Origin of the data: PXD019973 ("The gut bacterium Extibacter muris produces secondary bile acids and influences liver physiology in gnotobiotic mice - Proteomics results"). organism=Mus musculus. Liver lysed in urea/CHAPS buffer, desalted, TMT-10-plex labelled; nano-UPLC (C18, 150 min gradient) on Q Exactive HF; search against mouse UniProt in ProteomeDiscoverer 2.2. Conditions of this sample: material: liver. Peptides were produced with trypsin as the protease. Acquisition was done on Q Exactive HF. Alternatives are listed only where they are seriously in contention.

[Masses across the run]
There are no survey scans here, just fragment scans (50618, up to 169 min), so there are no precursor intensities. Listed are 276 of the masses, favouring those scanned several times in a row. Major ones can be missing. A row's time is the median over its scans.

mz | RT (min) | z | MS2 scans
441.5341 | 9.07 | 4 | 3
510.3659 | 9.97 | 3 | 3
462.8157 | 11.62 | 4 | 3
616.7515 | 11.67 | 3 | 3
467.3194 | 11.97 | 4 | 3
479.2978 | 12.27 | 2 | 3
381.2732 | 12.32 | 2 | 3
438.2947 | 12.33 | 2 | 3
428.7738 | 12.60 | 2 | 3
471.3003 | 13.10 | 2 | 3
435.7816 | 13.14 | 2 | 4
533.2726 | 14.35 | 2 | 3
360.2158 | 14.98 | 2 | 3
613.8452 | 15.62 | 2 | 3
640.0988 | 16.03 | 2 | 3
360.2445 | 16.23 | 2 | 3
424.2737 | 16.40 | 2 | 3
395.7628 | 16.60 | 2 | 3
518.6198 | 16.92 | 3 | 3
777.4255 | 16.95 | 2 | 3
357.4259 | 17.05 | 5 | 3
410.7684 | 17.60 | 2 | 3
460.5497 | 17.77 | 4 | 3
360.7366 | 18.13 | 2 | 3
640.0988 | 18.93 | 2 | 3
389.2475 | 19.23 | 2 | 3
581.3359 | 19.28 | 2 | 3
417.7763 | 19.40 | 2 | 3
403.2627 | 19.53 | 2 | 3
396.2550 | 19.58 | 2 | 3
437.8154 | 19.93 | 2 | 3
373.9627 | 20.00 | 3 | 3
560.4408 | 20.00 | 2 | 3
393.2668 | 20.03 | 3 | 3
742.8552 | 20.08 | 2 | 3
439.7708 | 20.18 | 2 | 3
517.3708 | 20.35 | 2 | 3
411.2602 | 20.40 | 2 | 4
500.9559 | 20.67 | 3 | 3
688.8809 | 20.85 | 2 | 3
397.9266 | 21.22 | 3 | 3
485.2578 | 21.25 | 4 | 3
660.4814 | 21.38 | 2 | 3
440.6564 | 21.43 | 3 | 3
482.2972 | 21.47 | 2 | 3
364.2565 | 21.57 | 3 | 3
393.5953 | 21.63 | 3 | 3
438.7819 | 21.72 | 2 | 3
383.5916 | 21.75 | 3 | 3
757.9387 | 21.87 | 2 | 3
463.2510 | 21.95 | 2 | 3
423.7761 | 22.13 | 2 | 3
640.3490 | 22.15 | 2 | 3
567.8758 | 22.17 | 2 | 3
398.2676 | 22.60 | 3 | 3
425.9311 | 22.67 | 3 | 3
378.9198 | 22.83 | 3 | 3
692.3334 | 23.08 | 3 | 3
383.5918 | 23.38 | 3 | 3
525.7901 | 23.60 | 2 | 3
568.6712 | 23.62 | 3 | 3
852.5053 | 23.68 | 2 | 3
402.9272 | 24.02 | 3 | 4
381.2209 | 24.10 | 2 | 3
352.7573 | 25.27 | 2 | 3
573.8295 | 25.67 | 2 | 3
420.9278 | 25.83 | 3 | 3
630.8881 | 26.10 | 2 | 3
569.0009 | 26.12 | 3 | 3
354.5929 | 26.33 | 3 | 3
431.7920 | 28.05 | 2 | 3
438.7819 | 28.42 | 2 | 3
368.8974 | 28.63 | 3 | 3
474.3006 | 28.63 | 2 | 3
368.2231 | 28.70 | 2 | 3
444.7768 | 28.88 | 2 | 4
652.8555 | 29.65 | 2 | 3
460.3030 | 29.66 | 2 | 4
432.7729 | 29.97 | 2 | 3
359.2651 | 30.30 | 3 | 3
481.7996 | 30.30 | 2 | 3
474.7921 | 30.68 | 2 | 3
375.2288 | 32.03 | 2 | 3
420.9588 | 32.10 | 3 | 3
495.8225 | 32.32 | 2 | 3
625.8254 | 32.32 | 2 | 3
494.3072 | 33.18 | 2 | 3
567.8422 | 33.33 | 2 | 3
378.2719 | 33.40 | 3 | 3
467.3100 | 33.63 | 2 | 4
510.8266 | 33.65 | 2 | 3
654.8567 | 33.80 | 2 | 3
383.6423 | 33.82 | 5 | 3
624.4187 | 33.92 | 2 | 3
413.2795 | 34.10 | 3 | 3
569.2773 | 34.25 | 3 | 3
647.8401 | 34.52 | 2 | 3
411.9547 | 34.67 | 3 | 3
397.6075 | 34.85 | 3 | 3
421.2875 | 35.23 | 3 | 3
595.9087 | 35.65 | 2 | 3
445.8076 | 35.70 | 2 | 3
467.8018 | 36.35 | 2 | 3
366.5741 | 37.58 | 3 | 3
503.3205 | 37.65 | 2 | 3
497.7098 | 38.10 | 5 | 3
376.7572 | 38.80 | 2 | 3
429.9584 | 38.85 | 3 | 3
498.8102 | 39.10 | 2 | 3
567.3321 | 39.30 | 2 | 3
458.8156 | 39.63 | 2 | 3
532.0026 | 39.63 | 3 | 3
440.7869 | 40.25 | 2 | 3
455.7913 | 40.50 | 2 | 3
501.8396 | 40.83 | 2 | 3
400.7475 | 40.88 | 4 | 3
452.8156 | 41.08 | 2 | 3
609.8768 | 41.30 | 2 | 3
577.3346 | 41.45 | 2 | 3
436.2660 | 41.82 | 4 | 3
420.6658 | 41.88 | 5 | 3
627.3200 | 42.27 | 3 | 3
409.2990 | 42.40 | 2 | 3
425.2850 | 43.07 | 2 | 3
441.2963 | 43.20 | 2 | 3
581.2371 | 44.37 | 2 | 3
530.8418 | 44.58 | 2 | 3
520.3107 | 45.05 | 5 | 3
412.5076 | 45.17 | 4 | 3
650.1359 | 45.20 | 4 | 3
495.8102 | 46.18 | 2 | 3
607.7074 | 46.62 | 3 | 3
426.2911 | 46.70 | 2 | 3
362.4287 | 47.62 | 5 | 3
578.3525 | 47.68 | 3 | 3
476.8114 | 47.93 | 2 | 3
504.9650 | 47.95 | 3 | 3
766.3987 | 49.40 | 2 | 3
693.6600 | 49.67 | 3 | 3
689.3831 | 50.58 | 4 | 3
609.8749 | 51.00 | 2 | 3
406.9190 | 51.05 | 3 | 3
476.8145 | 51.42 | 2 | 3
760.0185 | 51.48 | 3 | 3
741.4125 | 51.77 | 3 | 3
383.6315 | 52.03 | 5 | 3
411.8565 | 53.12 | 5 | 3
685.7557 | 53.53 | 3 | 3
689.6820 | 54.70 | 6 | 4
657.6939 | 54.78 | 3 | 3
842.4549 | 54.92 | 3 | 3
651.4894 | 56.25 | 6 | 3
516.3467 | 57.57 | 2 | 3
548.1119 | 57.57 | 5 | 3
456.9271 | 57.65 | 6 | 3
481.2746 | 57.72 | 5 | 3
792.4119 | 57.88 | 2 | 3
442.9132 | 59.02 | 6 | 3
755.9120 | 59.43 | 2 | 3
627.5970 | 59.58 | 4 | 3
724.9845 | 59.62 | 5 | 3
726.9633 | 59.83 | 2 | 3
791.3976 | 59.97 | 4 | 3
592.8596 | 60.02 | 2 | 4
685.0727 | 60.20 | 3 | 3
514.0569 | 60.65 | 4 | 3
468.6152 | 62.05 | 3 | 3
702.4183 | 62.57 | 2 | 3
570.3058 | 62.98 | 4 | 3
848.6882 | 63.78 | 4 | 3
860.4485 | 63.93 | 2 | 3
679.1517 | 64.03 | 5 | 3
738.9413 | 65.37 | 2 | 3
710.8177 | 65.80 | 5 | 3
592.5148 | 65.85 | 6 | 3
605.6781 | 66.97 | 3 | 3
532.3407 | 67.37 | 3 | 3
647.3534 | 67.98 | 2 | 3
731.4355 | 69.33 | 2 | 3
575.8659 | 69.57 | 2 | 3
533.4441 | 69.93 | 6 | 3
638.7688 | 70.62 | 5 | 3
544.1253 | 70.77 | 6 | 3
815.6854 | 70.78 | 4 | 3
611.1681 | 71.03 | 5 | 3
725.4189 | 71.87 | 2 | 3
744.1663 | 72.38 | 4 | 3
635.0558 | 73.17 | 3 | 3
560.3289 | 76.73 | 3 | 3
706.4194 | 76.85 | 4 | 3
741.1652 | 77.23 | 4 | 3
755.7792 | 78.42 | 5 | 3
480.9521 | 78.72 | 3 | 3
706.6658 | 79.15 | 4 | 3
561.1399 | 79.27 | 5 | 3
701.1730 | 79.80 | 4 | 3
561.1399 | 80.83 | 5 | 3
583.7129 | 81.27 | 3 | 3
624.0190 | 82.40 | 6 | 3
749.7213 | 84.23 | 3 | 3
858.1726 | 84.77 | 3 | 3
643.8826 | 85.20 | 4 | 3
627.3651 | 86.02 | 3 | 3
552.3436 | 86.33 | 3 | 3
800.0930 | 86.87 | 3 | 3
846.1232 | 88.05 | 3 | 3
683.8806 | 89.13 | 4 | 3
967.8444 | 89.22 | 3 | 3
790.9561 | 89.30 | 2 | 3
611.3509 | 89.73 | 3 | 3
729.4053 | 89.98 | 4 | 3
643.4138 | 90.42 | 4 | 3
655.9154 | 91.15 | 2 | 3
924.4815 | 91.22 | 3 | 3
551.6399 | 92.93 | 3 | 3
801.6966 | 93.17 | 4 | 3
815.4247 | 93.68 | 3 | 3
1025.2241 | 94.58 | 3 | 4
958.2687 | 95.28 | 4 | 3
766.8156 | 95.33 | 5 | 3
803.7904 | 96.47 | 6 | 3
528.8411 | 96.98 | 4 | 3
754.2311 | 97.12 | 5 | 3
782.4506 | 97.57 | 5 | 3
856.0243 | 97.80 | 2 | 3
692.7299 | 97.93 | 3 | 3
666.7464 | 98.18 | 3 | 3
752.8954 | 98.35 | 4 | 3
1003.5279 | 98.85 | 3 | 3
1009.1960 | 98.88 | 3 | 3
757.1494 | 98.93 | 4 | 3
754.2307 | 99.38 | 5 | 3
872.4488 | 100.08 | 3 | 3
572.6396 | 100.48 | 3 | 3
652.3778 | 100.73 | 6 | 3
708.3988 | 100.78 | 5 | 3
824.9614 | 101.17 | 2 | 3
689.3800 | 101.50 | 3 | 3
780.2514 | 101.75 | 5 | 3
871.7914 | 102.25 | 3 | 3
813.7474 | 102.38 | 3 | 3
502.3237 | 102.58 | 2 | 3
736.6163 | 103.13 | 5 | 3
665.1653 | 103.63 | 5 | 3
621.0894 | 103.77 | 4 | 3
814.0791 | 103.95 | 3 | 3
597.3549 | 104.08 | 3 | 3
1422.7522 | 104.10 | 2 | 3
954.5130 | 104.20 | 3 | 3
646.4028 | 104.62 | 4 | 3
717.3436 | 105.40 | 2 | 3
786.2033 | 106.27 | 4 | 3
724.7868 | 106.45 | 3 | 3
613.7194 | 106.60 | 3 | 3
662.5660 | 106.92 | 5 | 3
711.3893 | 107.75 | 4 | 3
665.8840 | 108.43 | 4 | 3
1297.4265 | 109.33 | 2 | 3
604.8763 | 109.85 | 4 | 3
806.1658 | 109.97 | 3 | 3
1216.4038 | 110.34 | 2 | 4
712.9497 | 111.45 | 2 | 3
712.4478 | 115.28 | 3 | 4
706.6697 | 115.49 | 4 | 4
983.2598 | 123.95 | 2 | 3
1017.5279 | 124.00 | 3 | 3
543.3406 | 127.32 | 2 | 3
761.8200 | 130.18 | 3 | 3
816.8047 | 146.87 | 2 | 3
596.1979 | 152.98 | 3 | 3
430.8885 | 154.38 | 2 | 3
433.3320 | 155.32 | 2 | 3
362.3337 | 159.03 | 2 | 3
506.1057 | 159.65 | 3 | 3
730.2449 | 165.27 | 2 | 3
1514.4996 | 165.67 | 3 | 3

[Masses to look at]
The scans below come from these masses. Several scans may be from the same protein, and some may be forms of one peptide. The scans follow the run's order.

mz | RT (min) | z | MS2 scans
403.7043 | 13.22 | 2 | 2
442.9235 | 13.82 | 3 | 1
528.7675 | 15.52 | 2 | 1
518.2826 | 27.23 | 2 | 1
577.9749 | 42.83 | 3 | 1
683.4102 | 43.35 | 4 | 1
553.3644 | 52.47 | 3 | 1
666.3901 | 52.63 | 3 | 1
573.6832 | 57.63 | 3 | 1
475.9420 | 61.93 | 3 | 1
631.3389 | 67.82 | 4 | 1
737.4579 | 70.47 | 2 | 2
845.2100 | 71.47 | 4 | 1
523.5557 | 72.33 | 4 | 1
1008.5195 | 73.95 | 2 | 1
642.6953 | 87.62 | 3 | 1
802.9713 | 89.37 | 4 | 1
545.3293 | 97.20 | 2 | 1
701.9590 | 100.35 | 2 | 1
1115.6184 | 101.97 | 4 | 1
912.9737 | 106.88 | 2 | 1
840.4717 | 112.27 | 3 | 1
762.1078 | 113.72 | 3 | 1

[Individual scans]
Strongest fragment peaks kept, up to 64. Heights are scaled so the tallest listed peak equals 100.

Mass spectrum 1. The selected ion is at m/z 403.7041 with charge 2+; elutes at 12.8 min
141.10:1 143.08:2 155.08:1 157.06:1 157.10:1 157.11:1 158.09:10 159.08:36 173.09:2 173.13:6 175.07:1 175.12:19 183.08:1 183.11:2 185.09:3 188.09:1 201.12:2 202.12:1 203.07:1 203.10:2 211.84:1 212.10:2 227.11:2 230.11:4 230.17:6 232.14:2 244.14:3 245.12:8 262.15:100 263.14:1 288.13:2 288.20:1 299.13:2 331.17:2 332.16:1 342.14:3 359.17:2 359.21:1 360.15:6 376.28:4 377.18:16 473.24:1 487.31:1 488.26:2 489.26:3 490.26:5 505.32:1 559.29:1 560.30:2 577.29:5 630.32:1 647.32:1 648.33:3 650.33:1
Likeliest peptide: SASALDSR
Conf.: 0.55
Competing matches: SASADLSR - 0.10; SAASDLSR - 0.05
Labelled peaks, taking the likeliest candidate: 157.11 -> y1-H2O+ | 158.09 -> y1-NH3+ | 159.08 -> b2+ | 175.07 -> int(DS-CO) | 175.12 -> y1+ | 203.07 -> int(DS) | 212.10 -> int(ASA-H2O) | 230.11 -> int(ASA) | 244.14 -> y2-H2O+ | 245.12 -> y2-NH3+ | 262.15 -> y2+ | 299.13 -> b4-H2O+ | 359.17 -> y3-H2O+ | 360.15 -> y3-NH3+ | 377.18 -> y3+ | 473.24 -> y4-NH3+ | 490.26 -> y4+ | 630.32 -> y6-H2O+ | 648.33 -> y6+

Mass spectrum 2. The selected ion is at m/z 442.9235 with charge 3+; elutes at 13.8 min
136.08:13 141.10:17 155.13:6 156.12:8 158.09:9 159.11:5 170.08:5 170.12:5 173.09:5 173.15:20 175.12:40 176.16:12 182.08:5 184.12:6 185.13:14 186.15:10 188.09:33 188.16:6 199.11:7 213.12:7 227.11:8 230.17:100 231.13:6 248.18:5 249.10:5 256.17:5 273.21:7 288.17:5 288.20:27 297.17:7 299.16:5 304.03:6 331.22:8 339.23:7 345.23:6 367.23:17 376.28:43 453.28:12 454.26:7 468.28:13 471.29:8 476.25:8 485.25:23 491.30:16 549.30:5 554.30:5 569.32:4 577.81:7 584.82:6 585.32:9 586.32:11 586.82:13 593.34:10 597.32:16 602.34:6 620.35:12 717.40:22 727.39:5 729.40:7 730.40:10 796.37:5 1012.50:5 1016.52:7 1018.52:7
Likeliest peptide: (tmt)-HSRPEDK(tmt)
Conf.: 0.99
Competing matches: -
Protein: H-2 class I histocompatibility antigen, K-K alpha chain (H2-K1, P04223)
Labelled peaks: 184.12 -> b1++ | 230.17 -> cleaved tag | 297.17 -> b3-NH3++ | 339.23 -> a1+ | 367.23 -> b1+ | 376.28 -> y1+ | 454.26 -> b2+ | 476.25 -> b6++ | 491.30 -> y2+ | 593.34 -> b3-NH3+ | 602.34 -> y3-H2O+ | 620.35 -> y3+ | 717.40 -> y4+

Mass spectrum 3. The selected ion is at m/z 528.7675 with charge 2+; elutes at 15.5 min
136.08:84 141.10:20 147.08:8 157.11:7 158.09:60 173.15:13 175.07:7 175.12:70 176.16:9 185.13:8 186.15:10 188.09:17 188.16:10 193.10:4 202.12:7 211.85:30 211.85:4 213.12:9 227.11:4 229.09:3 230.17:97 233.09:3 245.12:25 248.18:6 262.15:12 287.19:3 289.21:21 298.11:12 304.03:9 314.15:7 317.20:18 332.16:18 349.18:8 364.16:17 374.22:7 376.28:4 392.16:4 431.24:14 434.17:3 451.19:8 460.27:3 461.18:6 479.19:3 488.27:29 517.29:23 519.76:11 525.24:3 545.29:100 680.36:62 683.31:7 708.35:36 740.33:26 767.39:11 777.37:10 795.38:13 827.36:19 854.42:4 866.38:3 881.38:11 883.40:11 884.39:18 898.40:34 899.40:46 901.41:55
Likeliest peptide: (tmt)-SGGGGYSSR
Conf.: 0.99
Competing matches: -
Protein: Serine/arginine-rich splicing factor 6 (Srsf6, Q3TWW8)
Labelled peaks: 136.08 -> imm(Y) | 147.08 -> int(SS-CO) | 157.11 -> y1-H2O+ | 158.09 -> y1-NH3+ | 175.07 -> int(SS) | 175.12 -> y1+ | 229.09 -> int(GGGG) | 230.17 -> cleaved tag | 245.12 -> y2-NH3+ | 262.15 -> y2+ | 289.21 -> a1+ | 317.20 -> b1+ | 332.16 -> y3-NH3+ | 349.18 -> y3+ | 374.22 -> b2+ | 431.24 -> b3+ | 460.27 -> a4+ | 488.27 -> b4+ | 517.29 -> a5+ | 519.76 -> precursor-H2O++ | 545.29 -> b5+ | 680.36 -> a6+ | 683.31 -> y7+ | 708.35 -> b6+ | 740.33 -> y8+ | 767.39 -> a7+ | 777.37 -> b7-H2O+ | 795.38 -> b7+

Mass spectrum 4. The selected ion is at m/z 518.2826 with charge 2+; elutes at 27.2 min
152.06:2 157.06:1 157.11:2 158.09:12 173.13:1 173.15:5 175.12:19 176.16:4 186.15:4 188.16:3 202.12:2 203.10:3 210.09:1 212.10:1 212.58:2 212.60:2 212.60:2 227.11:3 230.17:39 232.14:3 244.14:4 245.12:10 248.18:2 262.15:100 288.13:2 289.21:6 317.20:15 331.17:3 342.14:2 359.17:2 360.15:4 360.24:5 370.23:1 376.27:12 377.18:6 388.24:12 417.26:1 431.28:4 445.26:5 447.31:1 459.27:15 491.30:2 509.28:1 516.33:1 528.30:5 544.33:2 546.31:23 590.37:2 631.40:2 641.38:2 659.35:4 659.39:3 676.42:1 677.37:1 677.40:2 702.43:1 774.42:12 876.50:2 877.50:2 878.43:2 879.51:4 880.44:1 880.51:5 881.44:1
Likeliest peptide: (tmt)-SASALDSR
Conf.: 0.75
Competing matches: -
Labelled peaks: 157.11 -> y1-H2O+ | 158.09 -> y1-NH3+ | 175.12 -> y1+ | 230.17 -> cleaved tag | 244.14 -> y2-H2O+ | 245.12 -> y2-NH3+ | 262.15 -> y2+ | 289.21 -> a1+ | 317.20 -> b1+ | 359.17 -> y3-H2O+ | 360.15 -> y3-NH3+ | 360.24 -> a2+ | 370.23 -> b2-H2O+ | 377.18 -> y3+ | 388.24 -> b2+ | 509.28 -> precursor-H2O++ | 528.30 -> b4-H2O+ | 546.31 -> b4+ | 631.40 -> a5+ | 641.38 -> b5-H2O+ | 659.39 -> b5+ | 774.42 -> b6+

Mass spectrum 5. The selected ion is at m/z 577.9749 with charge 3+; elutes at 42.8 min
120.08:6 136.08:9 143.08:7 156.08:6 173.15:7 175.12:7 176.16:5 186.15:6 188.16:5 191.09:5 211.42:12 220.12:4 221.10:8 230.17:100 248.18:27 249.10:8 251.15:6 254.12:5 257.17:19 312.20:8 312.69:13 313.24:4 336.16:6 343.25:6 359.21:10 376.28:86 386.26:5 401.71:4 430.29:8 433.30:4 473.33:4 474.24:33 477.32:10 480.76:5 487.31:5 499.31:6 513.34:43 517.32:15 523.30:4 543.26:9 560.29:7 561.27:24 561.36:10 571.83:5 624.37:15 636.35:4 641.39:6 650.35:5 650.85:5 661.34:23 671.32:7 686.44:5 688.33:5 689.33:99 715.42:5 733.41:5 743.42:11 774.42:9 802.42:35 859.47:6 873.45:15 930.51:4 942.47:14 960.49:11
Likeliest peptide: (tmt)-EDSQLASMQHK(tmt)
Conf.: 0.99
Competing matches: -
Protein: Microtubule-associated protein 4 (Map4, P27546)
Labelled peaks: 230.17 -> cleaved tag | 257.17 -> y2++ | 312.69 -> y3-NH3++ | 359.21 -> b1+ | 376.28 -> y1+ | 474.24 -> b2+ | 513.34 -> y2+ | 543.26 -> b3-H2O+ | 561.27 -> b3+ | 624.37 -> y3-NH3+ | 641.39 -> y3+ | 661.34 -> a4+ | 671.32 -> b4-H2O+ | 689.33 -> b4+ | 774.42 -> a5+ | 802.42 -> b5+ | 859.47 -> y5+ | 873.45 -> b6+ | 930.51 -> y6+ | 942.47 -> b7-H2O+ | 960.49 -> b7+

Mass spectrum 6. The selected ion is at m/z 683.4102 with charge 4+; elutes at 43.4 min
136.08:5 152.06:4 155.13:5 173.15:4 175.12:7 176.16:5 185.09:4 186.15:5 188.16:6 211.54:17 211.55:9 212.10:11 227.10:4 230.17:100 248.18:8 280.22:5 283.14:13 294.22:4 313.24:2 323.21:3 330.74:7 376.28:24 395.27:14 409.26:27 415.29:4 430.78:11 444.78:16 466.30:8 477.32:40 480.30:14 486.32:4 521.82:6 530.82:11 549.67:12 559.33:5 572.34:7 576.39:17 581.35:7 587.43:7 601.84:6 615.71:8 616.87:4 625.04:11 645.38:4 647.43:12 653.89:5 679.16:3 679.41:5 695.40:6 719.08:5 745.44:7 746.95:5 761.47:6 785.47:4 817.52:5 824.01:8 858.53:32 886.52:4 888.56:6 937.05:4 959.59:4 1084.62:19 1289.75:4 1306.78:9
Likeliest peptide: (tmt)-K(tmt)TEAATTAGK(tmt)PEPNAVTK(tmt)
Conf.: 0.99
Competing matches: -
Protein: Microtubule-associated protein 4 (Map4, P27546)
Labelled peaks: 212.10 -> int(PN) | 227.10 -> int(PE) | 230.17 -> cleaved tag | 283.14 -> int(PNA) | 294.22 -> b1++ | 376.28 -> y1+ | 409.26 -> b3++ | 415.29 -> int(GK(tmt)) | 444.78 -> b4++ | 477.32 -> y2+ | 480.30 -> b5++ | 486.32 -> int(AGK(tmt)) | 521.82 -> b6-H2O++ | 530.82 -> b6++ | 549.67 -> b10+++ | 572.34 -> b7-H2O++ | 576.39 -> y3+ | 581.35 -> b7++ | 587.43 -> b1+ | 616.87 -> b8++ | 625.04 -> b12+++ | 645.38 -> b9++ | 647.43 -> y4+ | 679.16 -> precursor-NH3++++ | 679.41 -> precursor-NH3++++ isotope | 695.40 -> b14+++ | 719.08 -> b15+++ | 761.47 -> y5+ | 785.47 -> y11++ | 817.52 -> b3+ | 824.01 -> b10++ | 858.53 -> y6+ | 886.52 -> y13++ | 888.56 -> b4+ | 937.05 -> b12++ | 959.59 -> b5+ | 1084.62 -> y8+ | 1289.75 -> b9+

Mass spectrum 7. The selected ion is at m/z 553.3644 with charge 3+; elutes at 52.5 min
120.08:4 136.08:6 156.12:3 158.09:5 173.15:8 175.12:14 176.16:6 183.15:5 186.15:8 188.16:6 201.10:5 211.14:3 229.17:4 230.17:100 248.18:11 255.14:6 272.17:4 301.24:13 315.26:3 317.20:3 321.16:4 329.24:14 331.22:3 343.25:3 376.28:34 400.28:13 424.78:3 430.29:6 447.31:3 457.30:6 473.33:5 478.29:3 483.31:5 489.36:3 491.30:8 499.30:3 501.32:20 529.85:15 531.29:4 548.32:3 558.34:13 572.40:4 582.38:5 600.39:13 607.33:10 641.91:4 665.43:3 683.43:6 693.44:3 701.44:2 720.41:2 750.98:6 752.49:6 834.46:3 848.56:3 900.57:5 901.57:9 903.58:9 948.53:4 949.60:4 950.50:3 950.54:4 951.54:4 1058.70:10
Likeliest peptide: (tmt)-VATVPIK(tmt)DK(tmt)
Conf.: 0.99
Competing matches: -
Protein: Microtubule-associated protein 4 (Map4, P27546)
Labelled peaks: 230.17 -> cleaved tag | 301.24 -> a1+ | 329.24 -> b1+ | 376.28 -> y1+ | 400.28 -> b2+ | 424.78 -> y3++ | 473.33 -> a3+ | 483.31 -> b3-H2O+ | 491.30 -> y2+ | 501.32 -> b3+ | 529.85 -> y5++ | 572.40 -> a4+ | 582.38 -> b4-H2O+ | 600.39 -> b4+ | 641.91 -> b8++ | 665.43 -> y8++ | 683.43 -> int(PIK(tmt)D) | 848.56 -> y3+ | 1058.70 -> y5+
Likely co-fragmented peptide: (tmt)-TFEINPR [z=2] - 175.12 -> y1+ | 272.17 -> y2+ | 478.29 -> b2+ | 499.30 -> y4+ | 607.33 -> b3+ | 720.41 -> b4+ | 834.46 -> b5+

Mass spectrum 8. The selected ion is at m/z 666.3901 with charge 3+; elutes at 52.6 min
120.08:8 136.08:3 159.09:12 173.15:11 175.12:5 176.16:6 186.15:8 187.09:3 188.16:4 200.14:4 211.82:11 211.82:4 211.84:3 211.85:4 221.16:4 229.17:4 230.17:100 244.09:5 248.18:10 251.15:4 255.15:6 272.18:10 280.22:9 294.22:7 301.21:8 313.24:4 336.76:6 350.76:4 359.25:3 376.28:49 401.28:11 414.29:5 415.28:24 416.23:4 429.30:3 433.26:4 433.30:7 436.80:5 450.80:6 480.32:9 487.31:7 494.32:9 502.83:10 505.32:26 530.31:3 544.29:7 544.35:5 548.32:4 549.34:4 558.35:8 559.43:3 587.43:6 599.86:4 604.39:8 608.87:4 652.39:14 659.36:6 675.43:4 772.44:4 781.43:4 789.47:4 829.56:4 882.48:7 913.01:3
Likeliest peptide: (tmt)-K(tmt)IEASQTEFEK(tmt)
Conf.: 0.99
Competing matches: -
Protein: Protein transport protein Sec31A (Sec31a, Q3UPL0)
Labelled peaks: 120.08 -> imm(F) | 230.17 -> cleaved tag | 294.22 -> b1++ | 350.76 -> b2++ | 359.25 -> y1-NH3+ | 376.28 -> y1+ | 415.28 -> b3++ | 450.80 -> b4++ | 487.31 -> y2-H2O+ | 494.32 -> b5++ | 505.32 -> y2+ | 549.34 -> b6-H2O++ | 558.35 -> b6++ | 559.43 -> a1+ | 587.43 -> b1+ | 599.86 -> b7-H2O++ | 608.87 -> b7++ | 652.39 -> y3+ | 781.43 -> y4+ | 829.56 -> b3+ | 882.48 -> y5+

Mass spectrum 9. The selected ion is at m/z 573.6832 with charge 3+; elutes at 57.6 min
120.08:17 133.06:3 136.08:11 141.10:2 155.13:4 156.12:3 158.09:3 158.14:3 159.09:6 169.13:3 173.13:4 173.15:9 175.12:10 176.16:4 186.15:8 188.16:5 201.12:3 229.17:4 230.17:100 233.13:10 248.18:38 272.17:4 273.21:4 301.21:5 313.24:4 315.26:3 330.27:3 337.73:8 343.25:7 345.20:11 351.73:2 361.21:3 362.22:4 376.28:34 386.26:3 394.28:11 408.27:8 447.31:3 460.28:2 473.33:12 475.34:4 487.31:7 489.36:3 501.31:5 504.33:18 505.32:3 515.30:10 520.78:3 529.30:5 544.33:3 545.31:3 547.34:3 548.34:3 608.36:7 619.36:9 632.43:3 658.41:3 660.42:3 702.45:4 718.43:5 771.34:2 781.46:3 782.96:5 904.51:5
Likeliest peptide: (tmt)-DK(tmt)IWVDQK(tmt)
Conf.: 0.99
Competing matches: -
Protein: 3-alpha-hydroxysteroid dehydrogenase type 1 (Akr1c14, Q91WT7)
Labelled peaks: 159.09 -> imm(W) | 230.17 -> cleaved tag | 345.20 -> b1+ | 351.73 -> b2++ | 376.28 -> y1+ | 408.27 -> b3++ | 501.31 -> b4++ | 504.33 -> y2+ | 608.36 -> b6++ | 619.36 -> y3+ | 702.45 -> b2+ | 718.43 -> y4+ | 904.51 -> y5+

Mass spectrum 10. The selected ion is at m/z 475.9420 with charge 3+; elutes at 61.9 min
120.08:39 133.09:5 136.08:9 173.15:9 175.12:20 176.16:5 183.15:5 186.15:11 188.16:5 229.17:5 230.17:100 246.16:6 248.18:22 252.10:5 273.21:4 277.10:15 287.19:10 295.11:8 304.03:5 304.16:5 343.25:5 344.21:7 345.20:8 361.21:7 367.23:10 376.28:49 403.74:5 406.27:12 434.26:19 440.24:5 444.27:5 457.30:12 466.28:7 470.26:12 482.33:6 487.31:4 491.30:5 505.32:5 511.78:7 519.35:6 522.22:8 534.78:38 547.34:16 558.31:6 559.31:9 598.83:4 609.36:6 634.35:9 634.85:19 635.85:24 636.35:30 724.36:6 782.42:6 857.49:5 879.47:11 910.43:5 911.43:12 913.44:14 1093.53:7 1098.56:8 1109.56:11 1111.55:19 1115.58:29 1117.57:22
Likeliest peptide: (tmt)-FGLM(ox)QLDK(tmt)
Conf.: 0.85
Competing matches: -
Protein: Lysozyme g-like protein 2 (Lyg2, Q3V1I0)
Labelled peaks: 120.08 -> imm(F) | 230.17 -> cleaved tag | 246.16 -> y2++ | 376.28 -> y1+ | 406.27 -> a2+ | 434.26 -> b2+ | 440.24 -> y5++ | 491.30 -> y2+ | 519.35 -> a3+ | 547.34 -> b3+ | 879.47 -> y5+

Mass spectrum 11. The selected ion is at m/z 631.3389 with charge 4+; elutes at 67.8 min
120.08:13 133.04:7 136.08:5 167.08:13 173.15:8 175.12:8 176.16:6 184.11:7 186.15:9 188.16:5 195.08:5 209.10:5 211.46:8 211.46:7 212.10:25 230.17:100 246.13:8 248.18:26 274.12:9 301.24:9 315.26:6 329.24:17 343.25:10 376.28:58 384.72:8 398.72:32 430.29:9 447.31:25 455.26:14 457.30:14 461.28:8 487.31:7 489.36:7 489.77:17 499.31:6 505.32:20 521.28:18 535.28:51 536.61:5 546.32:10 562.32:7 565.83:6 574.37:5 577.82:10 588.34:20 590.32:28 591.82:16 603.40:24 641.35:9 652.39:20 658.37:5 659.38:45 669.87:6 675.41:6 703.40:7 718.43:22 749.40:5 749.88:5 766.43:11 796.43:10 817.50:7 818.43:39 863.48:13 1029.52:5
Likeliest peptide: (tmt)-INMAHLC(cam)IVGC(cam)HAVNGVAK(tmt)
Conf.: 0.90
Competing matches: -
Protein: Glycogen phosphorylase, liver form (Pygl, Q9ET01)
Labelled peaks: 133.04 -> imm(C(cam)) | 230.17 -> cleaved tag | 315.26 -> a1+ | 343.25 -> b1+ | 376.28 -> y1+ | 398.72 -> b5++ | 430.29 -> y2-NH3+ | 447.31 -> y2+ | 455.26 -> b6++ | 457.30 -> b2+ | 535.28 -> b7++ | 588.34 -> b3+ | 591.82 -> b8++ | 603.40 -> y4+ | 641.35 -> b9++ | 659.38 -> b4+ | 669.87 -> b10++ | 749.88 -> b11++ | 796.43 -> b5+ | 1029.52 -> b17-H2O++

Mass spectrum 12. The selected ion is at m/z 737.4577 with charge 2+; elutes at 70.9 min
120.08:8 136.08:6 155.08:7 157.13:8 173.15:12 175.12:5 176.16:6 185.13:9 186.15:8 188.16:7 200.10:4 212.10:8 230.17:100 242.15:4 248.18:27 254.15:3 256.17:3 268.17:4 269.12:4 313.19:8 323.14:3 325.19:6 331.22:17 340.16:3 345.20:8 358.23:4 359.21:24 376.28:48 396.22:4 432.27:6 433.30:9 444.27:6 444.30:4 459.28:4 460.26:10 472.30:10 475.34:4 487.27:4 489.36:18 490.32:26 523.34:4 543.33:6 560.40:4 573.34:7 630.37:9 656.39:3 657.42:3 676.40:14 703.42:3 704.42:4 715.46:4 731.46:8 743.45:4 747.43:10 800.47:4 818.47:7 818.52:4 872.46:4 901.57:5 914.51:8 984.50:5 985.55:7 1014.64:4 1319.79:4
Likeliest peptide: (tmt)-ELTGLGNALK(tmt)
Conf.: 0.99
Competing matches: -
Protein: Very long-chain specific acyl-CoA dehydrogenase, mitochondrial (Acadvl, P50544)
Labelled peaks: 230.17 -> cleaved tag | 331.22 -> a1+ | 359.21 -> b1+ | 376.28 -> y1+ | 444.30 -> a2+ | 472.30 -> b2+ | 489.36 -> y2+ | 560.40 -> y3+ | 573.34 -> b3+ | 630.37 -> b4+ | 657.42 -> y4-NH3+ | 715.46 -> a5+ | 731.46 -> y5+ | 743.45 -> b5+ | 800.47 -> b6+ | 901.57 -> y7+ | 914.51 -> b7+ | 985.55 -> b8+

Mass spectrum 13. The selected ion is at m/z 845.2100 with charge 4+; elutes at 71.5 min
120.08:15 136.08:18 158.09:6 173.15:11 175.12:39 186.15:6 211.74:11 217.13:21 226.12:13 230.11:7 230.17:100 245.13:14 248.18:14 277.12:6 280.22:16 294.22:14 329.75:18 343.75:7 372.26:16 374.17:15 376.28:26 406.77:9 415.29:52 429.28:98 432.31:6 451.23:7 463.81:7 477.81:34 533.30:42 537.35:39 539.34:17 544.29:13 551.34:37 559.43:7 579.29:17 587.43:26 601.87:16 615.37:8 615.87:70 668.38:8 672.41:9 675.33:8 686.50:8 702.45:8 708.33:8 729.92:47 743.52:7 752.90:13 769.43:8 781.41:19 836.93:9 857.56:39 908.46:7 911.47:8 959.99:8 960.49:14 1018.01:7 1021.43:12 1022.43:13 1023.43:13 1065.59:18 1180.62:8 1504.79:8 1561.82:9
Likeliest peptide: unassigned

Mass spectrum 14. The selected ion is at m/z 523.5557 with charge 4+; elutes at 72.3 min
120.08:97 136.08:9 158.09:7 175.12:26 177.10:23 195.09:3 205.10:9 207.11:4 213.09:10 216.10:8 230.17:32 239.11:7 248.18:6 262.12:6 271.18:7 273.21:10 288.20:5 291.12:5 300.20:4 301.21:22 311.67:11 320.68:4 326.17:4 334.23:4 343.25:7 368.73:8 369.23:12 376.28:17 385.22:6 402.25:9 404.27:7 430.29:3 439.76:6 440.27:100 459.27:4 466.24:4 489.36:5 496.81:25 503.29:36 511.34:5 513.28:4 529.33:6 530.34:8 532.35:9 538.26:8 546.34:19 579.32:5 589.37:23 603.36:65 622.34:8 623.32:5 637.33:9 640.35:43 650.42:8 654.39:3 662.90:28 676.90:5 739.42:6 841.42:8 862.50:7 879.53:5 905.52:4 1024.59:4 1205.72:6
Likeliest peptide: (tmt)-APIRPDIVNFVHTNLR
Conf.: 0.99
Competing matches: -
Protein: Large ribosomal subunit protein uL4 (Rpl4, Q9D8E6)
Labelled peaks: 120.08 -> imm(F) | 158.09 -> y1-NH3+ | 175.12 -> y1+ | 213.09 -> int(PD) | 216.10 -> int(TN) | 230.17 -> cleaved tag | 239.11 -> int(HT) | 262.12 -> int(NF) | 271.18 -> y2-NH3+ | 273.21 -> a1+ | 288.20 -> y2+ | 301.21 -> b1+ | 311.67 -> y5-H2O++ | 320.68 -> y5++ | 326.17 -> int(PDI) | 334.23 -> b4++ | 385.22 -> y3-NH3+ | 402.25 -> y3+ | 440.27 -> b6++ | 466.24 -> int(HTNL) | 496.81 -> b7++ | 503.29 -> y4+ | 511.34 -> b3+ | 546.34 -> b8++ | 579.32 -> int(PIRPD) | 603.36 -> b9++ | 622.34 -> y5-H2O+ | 623.32 -> y5-NH3+ | 640.35 -> y5+ | 650.42 -> b4-NH3+ | 676.90 -> b10++ | 739.42 -> y6+ | 862.50 -> b6-NH3+ | 879.53 -> b6+ | 1205.72 -> b9+

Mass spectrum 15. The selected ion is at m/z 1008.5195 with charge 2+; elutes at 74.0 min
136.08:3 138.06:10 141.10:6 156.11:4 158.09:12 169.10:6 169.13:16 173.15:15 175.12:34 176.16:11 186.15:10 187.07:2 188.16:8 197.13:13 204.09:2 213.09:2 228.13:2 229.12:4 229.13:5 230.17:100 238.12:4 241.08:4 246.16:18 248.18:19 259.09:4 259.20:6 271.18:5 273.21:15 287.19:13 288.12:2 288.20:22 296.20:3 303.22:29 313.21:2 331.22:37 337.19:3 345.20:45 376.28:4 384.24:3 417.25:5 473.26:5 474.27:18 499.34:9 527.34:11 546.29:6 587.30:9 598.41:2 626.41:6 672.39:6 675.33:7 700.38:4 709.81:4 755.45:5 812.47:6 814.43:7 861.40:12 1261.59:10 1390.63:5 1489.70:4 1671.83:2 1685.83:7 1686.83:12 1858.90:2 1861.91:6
Likeliest peptide: (tmt)-TPVVEGLTEGEEEELR
Conf.: 0.99
Competing matches: -
Protein: Tumor protein D54 (Tpd52l2, Q9CYZ2)
Labelled peaks: 158.09 -> y1-NH3+ | 175.12 -> y1+ | 230.17 -> cleaved tag | 271.18 -> y2-NH3+ | 288.12 -> int(TEG) | 288.20 -> y2+ | 296.20 -> int(PVV) | 303.22 -> a1+ | 331.22 -> b1+ | 417.25 -> y3+ | 499.34 -> a3+ | 527.34 -> b3+ | 546.29 -> y4+ | 598.41 -> a4+ | 626.41 -> b4+ | 675.33 -> y5+ | 755.45 -> b5+ | 812.47 -> b6+ | 861.40 -> y7+ | 1261.59 -> y11+ | 1390.63 -> y12+ | 1489.70 -> y13+ | 1685.83 -> y15+ | 1686.83 -> y15+ isotope

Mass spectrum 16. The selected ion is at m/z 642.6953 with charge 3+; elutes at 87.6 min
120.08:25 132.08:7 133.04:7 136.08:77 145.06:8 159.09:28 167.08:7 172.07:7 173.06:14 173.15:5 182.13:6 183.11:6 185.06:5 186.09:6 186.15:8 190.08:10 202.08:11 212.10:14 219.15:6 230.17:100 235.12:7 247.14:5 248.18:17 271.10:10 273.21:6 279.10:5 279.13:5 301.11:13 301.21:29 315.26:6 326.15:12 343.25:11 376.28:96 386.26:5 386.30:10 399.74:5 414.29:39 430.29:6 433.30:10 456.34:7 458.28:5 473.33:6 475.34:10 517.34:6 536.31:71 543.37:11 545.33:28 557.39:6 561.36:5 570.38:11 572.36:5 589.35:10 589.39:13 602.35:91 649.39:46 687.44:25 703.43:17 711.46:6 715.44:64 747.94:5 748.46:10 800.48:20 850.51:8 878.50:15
Likeliest peptide: (tmt)-ALMGLYNGQVLC(cam)K(tmt) selected as M+1
Conf.: 0.55
Competing matches: (tmt)-ALMGLYN(deam)GQVLC(cam)K(tmt) - 0.30
Protein: Trifunctional enzyme subunit alpha, mitochondrial (Hadha, Q8BMS1)
Labelled peaks, taking the likeliest candidate: 133.04 -> imm(C(cam)) | 136.08 -> imm(Y) | 172.07 -> int(NG) | 186.09 -> int(GQ) | 230.17 -> cleaved tag | 273.21 -> a1+ | 301.21 -> b1+ | 376.28 -> y1+ | 386.30 -> a2+ | 414.29 -> b2+ | 517.34 -> a3+ | 536.31 -> y2+ | 545.33 -> b3+ | 602.35 -> b4+ | 649.39 -> y3+ | 687.44 -> a5+ | 715.44 -> b5+ | 748.46 -> y4+ | 850.51 -> a6+ | 878.50 -> b6+

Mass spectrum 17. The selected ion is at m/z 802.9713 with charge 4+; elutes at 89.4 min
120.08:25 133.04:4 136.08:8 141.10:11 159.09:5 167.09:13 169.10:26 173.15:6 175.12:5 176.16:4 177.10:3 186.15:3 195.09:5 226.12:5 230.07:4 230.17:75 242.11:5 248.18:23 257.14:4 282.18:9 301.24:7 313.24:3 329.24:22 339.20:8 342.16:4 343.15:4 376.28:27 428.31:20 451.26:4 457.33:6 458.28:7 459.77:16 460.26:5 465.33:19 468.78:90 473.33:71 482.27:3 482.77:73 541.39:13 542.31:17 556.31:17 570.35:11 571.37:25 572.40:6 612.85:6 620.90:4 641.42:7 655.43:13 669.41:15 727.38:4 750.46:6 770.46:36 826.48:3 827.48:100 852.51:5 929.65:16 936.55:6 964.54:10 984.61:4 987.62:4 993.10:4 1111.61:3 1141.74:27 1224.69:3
Likeliest peptide: (tmt)-VVLNDGHFIPALGFGTTVPDK(tmt)VPK(tmt)
Conf.: 0.99
Competing matches: -
Protein: 3-alpha-hydroxysteroid dehydrogenase type 1 (Akr1c14, Q91WT7)
Labelled peaks: 120.08 -> imm(F) | 141.10 -> int(PA-CO) | 167.09 -> int(GH-CO) | 169.10 -> int(PA) | 195.09 -> int(GH) | 230.17 -> cleaved tag | 282.18 -> int(IPA) | 301.24 -> a1+ | 329.24 -> b1+ | 339.20 -> int(PALG) | 342.16 -> int(GHF) | 376.28 -> y1+ | 428.31 -> b2+ | 457.33 -> int(K(tmt)V) | 465.33 -> y4++ | 473.33 -> y2+ | 482.77 -> b7++ | 541.39 -> b3+ | 556.31 -> b8++ | 570.35 -> int(PDK(tmt)) | 571.37 -> y6++ | 572.40 -> y3+ | 612.85 -> b9++ | 620.90 -> y7++ | 655.43 -> b4+ | 669.41 -> int(VPDK(tmt)) | 750.46 -> y10++ | 770.46 -> b5+ | 827.48 -> b6+ | 852.51 -> y12++ | 929.65 -> y4+ | 936.55 -> a7+ | 964.54 -> b7+ | 993.10 -> y15++ | 1111.61 -> b8+ | 1141.74 -> y6+ | 1224.69 -> b9+

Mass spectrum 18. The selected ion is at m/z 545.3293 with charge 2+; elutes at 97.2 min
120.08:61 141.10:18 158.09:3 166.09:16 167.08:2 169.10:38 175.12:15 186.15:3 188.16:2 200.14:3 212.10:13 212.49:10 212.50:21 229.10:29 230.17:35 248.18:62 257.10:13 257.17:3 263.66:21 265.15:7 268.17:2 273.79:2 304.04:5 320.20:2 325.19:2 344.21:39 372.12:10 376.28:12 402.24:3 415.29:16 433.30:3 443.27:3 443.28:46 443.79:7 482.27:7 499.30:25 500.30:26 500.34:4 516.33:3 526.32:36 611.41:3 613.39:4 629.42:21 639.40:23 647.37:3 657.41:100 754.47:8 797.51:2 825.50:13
Likeliest peptide: (tmt)-NVTLPAVF
Conf.: 0.99
Competing matches: -
Protein: Large ribosomal subunit protein uL4 (Rpl4, Q9D8E6)
Labelled peaks: 120.08 -> imm(F) | 141.10 -> int(PA-CO) | 166.09 -> y1+ | 169.10 -> int(PA) | 230.17 -> cleaved tag | 265.15 -> y2+ | 268.17 -> int(PAV) | 344.21 -> b1+ | 415.29 -> a2+ | 443.28 -> b2+ | 516.33 -> a3+ | 526.32 -> b3-H2O+ | 629.42 -> a4+ | 639.40 -> b4-H2O+ | 657.41 -> b4+ | 754.47 -> b5+ | 797.51 -> a6+ | 825.50 -> b6+

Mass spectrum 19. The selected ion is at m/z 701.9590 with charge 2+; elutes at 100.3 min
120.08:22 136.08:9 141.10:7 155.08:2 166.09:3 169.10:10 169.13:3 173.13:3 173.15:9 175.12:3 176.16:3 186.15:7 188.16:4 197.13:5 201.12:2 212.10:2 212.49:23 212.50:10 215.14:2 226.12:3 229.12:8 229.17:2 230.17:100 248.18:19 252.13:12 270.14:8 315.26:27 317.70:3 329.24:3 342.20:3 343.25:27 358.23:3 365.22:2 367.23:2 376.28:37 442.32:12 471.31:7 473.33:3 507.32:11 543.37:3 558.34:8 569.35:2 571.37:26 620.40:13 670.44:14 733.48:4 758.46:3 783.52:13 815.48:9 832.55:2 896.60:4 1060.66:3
Likeliest peptide: (tmt)-IVEVLLMK(tmt)
Conf.: 0.99
Competing matches: -
Protein: RNA-binding motif protein, X chromosome (Rbmx, Q9WV02)
Labelled peaks: 230.17 -> cleaved tag | 315.26 -> a1+ | 342.20 -> int(EVL) | 343.25 -> b1+ | 376.28 -> y1+ | 442.32 -> b2+ | 507.32 -> y2+ | 543.37 -> a3+ | 571.37 -> b3+ | 620.40 -> y3+ | 670.44 -> b4+ | 733.48 -> y4+ | 783.52 -> b5+ | 832.55 -> y5+ | 896.60 -> b6+ | 1060.66 -> y7+

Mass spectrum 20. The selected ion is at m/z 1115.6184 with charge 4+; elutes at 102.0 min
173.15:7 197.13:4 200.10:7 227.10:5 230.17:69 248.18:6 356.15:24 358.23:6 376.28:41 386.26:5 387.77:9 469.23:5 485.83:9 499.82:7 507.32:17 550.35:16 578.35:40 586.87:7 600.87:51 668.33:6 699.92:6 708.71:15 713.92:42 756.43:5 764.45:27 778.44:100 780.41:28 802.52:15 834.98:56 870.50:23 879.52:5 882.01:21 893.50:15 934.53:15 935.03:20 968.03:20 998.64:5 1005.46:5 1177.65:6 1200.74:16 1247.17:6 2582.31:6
Likeliest peptide: unidentified

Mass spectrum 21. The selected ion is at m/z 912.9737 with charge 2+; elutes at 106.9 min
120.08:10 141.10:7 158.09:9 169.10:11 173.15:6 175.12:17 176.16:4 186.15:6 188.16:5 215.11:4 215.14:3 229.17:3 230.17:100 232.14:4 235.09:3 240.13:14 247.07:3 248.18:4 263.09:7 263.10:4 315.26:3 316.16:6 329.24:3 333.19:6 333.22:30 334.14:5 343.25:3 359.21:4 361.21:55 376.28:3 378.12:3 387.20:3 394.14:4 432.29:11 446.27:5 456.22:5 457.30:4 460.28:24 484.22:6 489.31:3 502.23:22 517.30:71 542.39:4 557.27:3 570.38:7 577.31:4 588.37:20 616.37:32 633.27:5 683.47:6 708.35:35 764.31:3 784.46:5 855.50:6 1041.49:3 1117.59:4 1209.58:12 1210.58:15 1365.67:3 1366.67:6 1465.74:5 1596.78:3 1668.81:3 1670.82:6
Likeliest peptide: (tmt)-MVGVPAAFDMMLTGR
Conf.: 0.99
Competing matches: -
Protein: Trifunctional enzyme subunit alpha, mitochondrial (Hadha, Q8BMS1)
Labelled peaks: 120.08 -> imm(F) | 141.10 -> int(PA-CO) | 158.09 -> y1-NH3+ | 169.10 -> int(PA) | 175.12 -> y1+ | 215.11 -> y2-NH3+ | 215.14 -> int(LT) | 230.17 -> cleaved tag | 232.14 -> y2+ | 235.09 -> int(MM-CO) | 240.13 -> int(PAA) | 247.07 -> int(DM) | 263.09 -> int(MM) | 263.10 -> int(FD) | 316.16 -> y3-NH3+ | 333.19 -> y3+ | 333.22 -> a1+ | 334.14 -> int(AFD) | 361.21 -> b1+ | 378.12 -> int(DMM) | 387.20 -> int(PAAF) | 394.14 -> int(FDM) | 432.29 -> a2+ | 446.27 -> y4+ | 460.28 -> b2+ | 489.31 -> a3+ | 502.23 -> int(PAAFD) | 517.30 -> b3+ | 577.31 -> y5+ | 588.37 -> a4+ | 616.37 -> b4+ | 633.27 -> int(PAAFDM) | 708.35 -> y6+ | 784.46 -> b6+ | 855.50 -> b7+ | 1041.49 -> y9+ | 1117.59 -> b9+ | 1209.58 -> y11+ | 1210.58 -> y11+ isotope | 1365.67 -> y13+

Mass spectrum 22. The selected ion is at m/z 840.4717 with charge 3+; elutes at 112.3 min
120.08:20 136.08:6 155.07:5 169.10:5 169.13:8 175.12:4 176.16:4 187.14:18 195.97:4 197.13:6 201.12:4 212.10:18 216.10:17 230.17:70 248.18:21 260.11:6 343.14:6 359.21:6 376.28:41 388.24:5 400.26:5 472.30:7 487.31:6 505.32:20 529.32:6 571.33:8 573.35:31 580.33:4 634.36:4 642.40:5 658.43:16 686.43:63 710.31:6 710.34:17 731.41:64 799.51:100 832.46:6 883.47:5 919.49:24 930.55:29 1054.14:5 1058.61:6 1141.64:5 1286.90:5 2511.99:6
Likeliest peptide: (tmt)-EITLLMQTLNTLSTPEEK(tmt)
Conf.: 0.99
Competing matches: -
Protein: Alpha-taxilin (Txlna, Q6PAM1)
Labelled peaks: 201.12 -> int(LS) | 216.10 -> int(NT) | 230.17 -> cleaved tag | 260.11 -> int(MQ) | 359.21 -> b1+ | 376.28 -> y1+ | 472.30 -> b2+ | 487.31 -> y2-H2O+ | 505.32 -> y2+ | 573.35 -> b3+ | 634.36 -> y3+ | 658.43 -> a4+ | 686.43 -> b4+ | 731.41 -> y4+ | 799.51 -> b5+ | 832.46 -> y5+ | 919.49 -> y6+ | 930.55 -> b6+ | 1058.61 -> b7+ | 1141.64 -> b8-H2O+

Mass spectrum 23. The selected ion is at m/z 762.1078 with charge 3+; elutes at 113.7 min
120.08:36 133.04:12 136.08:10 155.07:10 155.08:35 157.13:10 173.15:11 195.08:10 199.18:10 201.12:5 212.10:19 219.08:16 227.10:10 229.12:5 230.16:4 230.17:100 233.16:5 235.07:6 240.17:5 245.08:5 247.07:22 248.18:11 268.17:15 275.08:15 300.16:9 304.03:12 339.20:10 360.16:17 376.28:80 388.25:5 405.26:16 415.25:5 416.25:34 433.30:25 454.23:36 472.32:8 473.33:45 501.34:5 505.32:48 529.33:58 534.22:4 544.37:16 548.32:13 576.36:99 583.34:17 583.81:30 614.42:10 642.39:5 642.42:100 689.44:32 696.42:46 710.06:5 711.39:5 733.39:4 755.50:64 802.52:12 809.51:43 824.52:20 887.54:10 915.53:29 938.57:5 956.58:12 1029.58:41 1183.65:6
Likeliest peptide: (tmt)-WLLLC(cam)NPGLADLIAEK(tmt)
Conf.: 0.99
Competing matches: -
Protein: Glycogen phosphorylase, liver form (Pygl, Q9ET01)
Labelled peaks: 133.04 -> imm(C(cam)) | 155.08 -> int(PG) | 201.12 -> int(DL-CO) | 212.10 -> int(NP) | 229.12 -> int(DL) | 230.17 -> cleaved tag | 268.17 -> int(PGL) | 275.08 -> int(C(cam)N) | 300.16 -> int(LAD) | 339.20 -> int(PGLA) | 376.28 -> y1+ | 388.25 -> a1+ | 416.25 -> b1+ | 454.23 -> int(PGLAD) | 501.34 -> a2+ | 505.32 -> y2+ | 529.33 -> b2+ | 576.36 -> y3+ | 614.42 -> a3+ | 642.42 -> b3+ | 689.44 -> y4+ | 755.50 -> b4+ | 802.52 -> y5+ | 887.54 -> a5+ | 915.53 -> b5+ | 1029.58 -> b6+ | 1183.65 -> b8+

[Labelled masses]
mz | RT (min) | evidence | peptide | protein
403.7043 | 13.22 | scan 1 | SASALDSR (uncertain) | -
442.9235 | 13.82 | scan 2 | (tmt)-HSRPEDK(tmt) | H2-K1
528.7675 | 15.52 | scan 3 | (tmt)-SGGGGYSSR | Srsf6
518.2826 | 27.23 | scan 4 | (tmt)-SASALDSR (uncertain) | -
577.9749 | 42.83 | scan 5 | (tmt)-EDSQLASMQHK(tmt) | Map4
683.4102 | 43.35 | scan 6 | (tmt)-K(tmt)TEAATTAGK(tmt)PEPNAVTK(tmt) | Map4
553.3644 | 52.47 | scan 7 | (tmt)-VATVPIK(tmt)DK(tmt) | Map4
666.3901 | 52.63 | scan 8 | (tmt)-K(tmt)IEASQTEFEK(tmt) | Sec31a
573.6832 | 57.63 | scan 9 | (tmt)-DK(tmt)IWVDQK(tmt) | Akr1c14
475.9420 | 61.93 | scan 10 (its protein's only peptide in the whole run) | (tmt)-FGLM(ox)QLDK(tmt) | Lyg2 (rests on one peptide)
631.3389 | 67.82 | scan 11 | (tmt)-INMAHLC(cam)IVGC(cam)HAVNGVAK(tmt) | Pygl
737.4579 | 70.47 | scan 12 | (tmt)-ELTGLGNALK(tmt) | Acadvl
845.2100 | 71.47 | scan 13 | unlabelled | -
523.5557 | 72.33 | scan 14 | (tmt)-APIRPDIVNFVHTNLR | Rpl4
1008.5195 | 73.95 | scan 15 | (tmt)-TPVVEGLTEGEEEELR | Tpd52l2
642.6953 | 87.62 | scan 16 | (tmt)-ALMGLYNGQVLC(cam)K(tmt) selected as M+1 (uncertain) | Hadha
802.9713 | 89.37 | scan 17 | (tmt)-VVLNDGHFIPALGFGTTVPDK(tmt)VPK(tmt) | Akr1c14
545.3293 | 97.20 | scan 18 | (tmt)-NVTLPAVF | Rpl4
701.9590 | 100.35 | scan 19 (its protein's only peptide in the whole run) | (tmt)-IVEVLLMK(tmt) | Rbmx (rests on one peptide)
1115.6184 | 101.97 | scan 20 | unlabelled | -
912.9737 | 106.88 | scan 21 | (tmt)-MVGVPAAFDMMLTGR | Hadha
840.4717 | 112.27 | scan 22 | (tmt)-EITLLMQTLNTLSTPEEK(tmt) | Txlna
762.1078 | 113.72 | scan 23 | (tmt)-WLLLC(cam)NPGLADLIAEK(tmt) | Pygl

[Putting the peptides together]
- Scans 5, 6 and 7: 3 peptides of Microtubule-associated protein 4 (Map4, P27546). These scans cover residues 558-566, 577-587 and 932-949 of its 1125 residues.
- Scans 9 and 17: 2 peptides of 3-alpha-hydroxysteroid dehydrogenase type 1 (Akr1c14, Q91WT7). These scans cover residues 8-31 and 224-231 of its 323 residues.
- Scans 11 and 23: 2 peptides of Glycogen phosphorylase, liver form (Pygl, Q9ET01). These scans cover residues 440-458 and 492-507 of its 850 residues.
- Scans 14 and 18: 2 peptides of Large ribosomal subunit protein uL4 (Rpl4, Q9D8E6). These scans cover residues 21-28 and 30-45 of its 419 residues.
- Scans 16 and 21: 2 peptides of Trifunctional enzyme subunit alpha, mitochondrial (Hadha, Q8BMS1). These scans cover residues 191-205 and 338-350 of its 763 residues.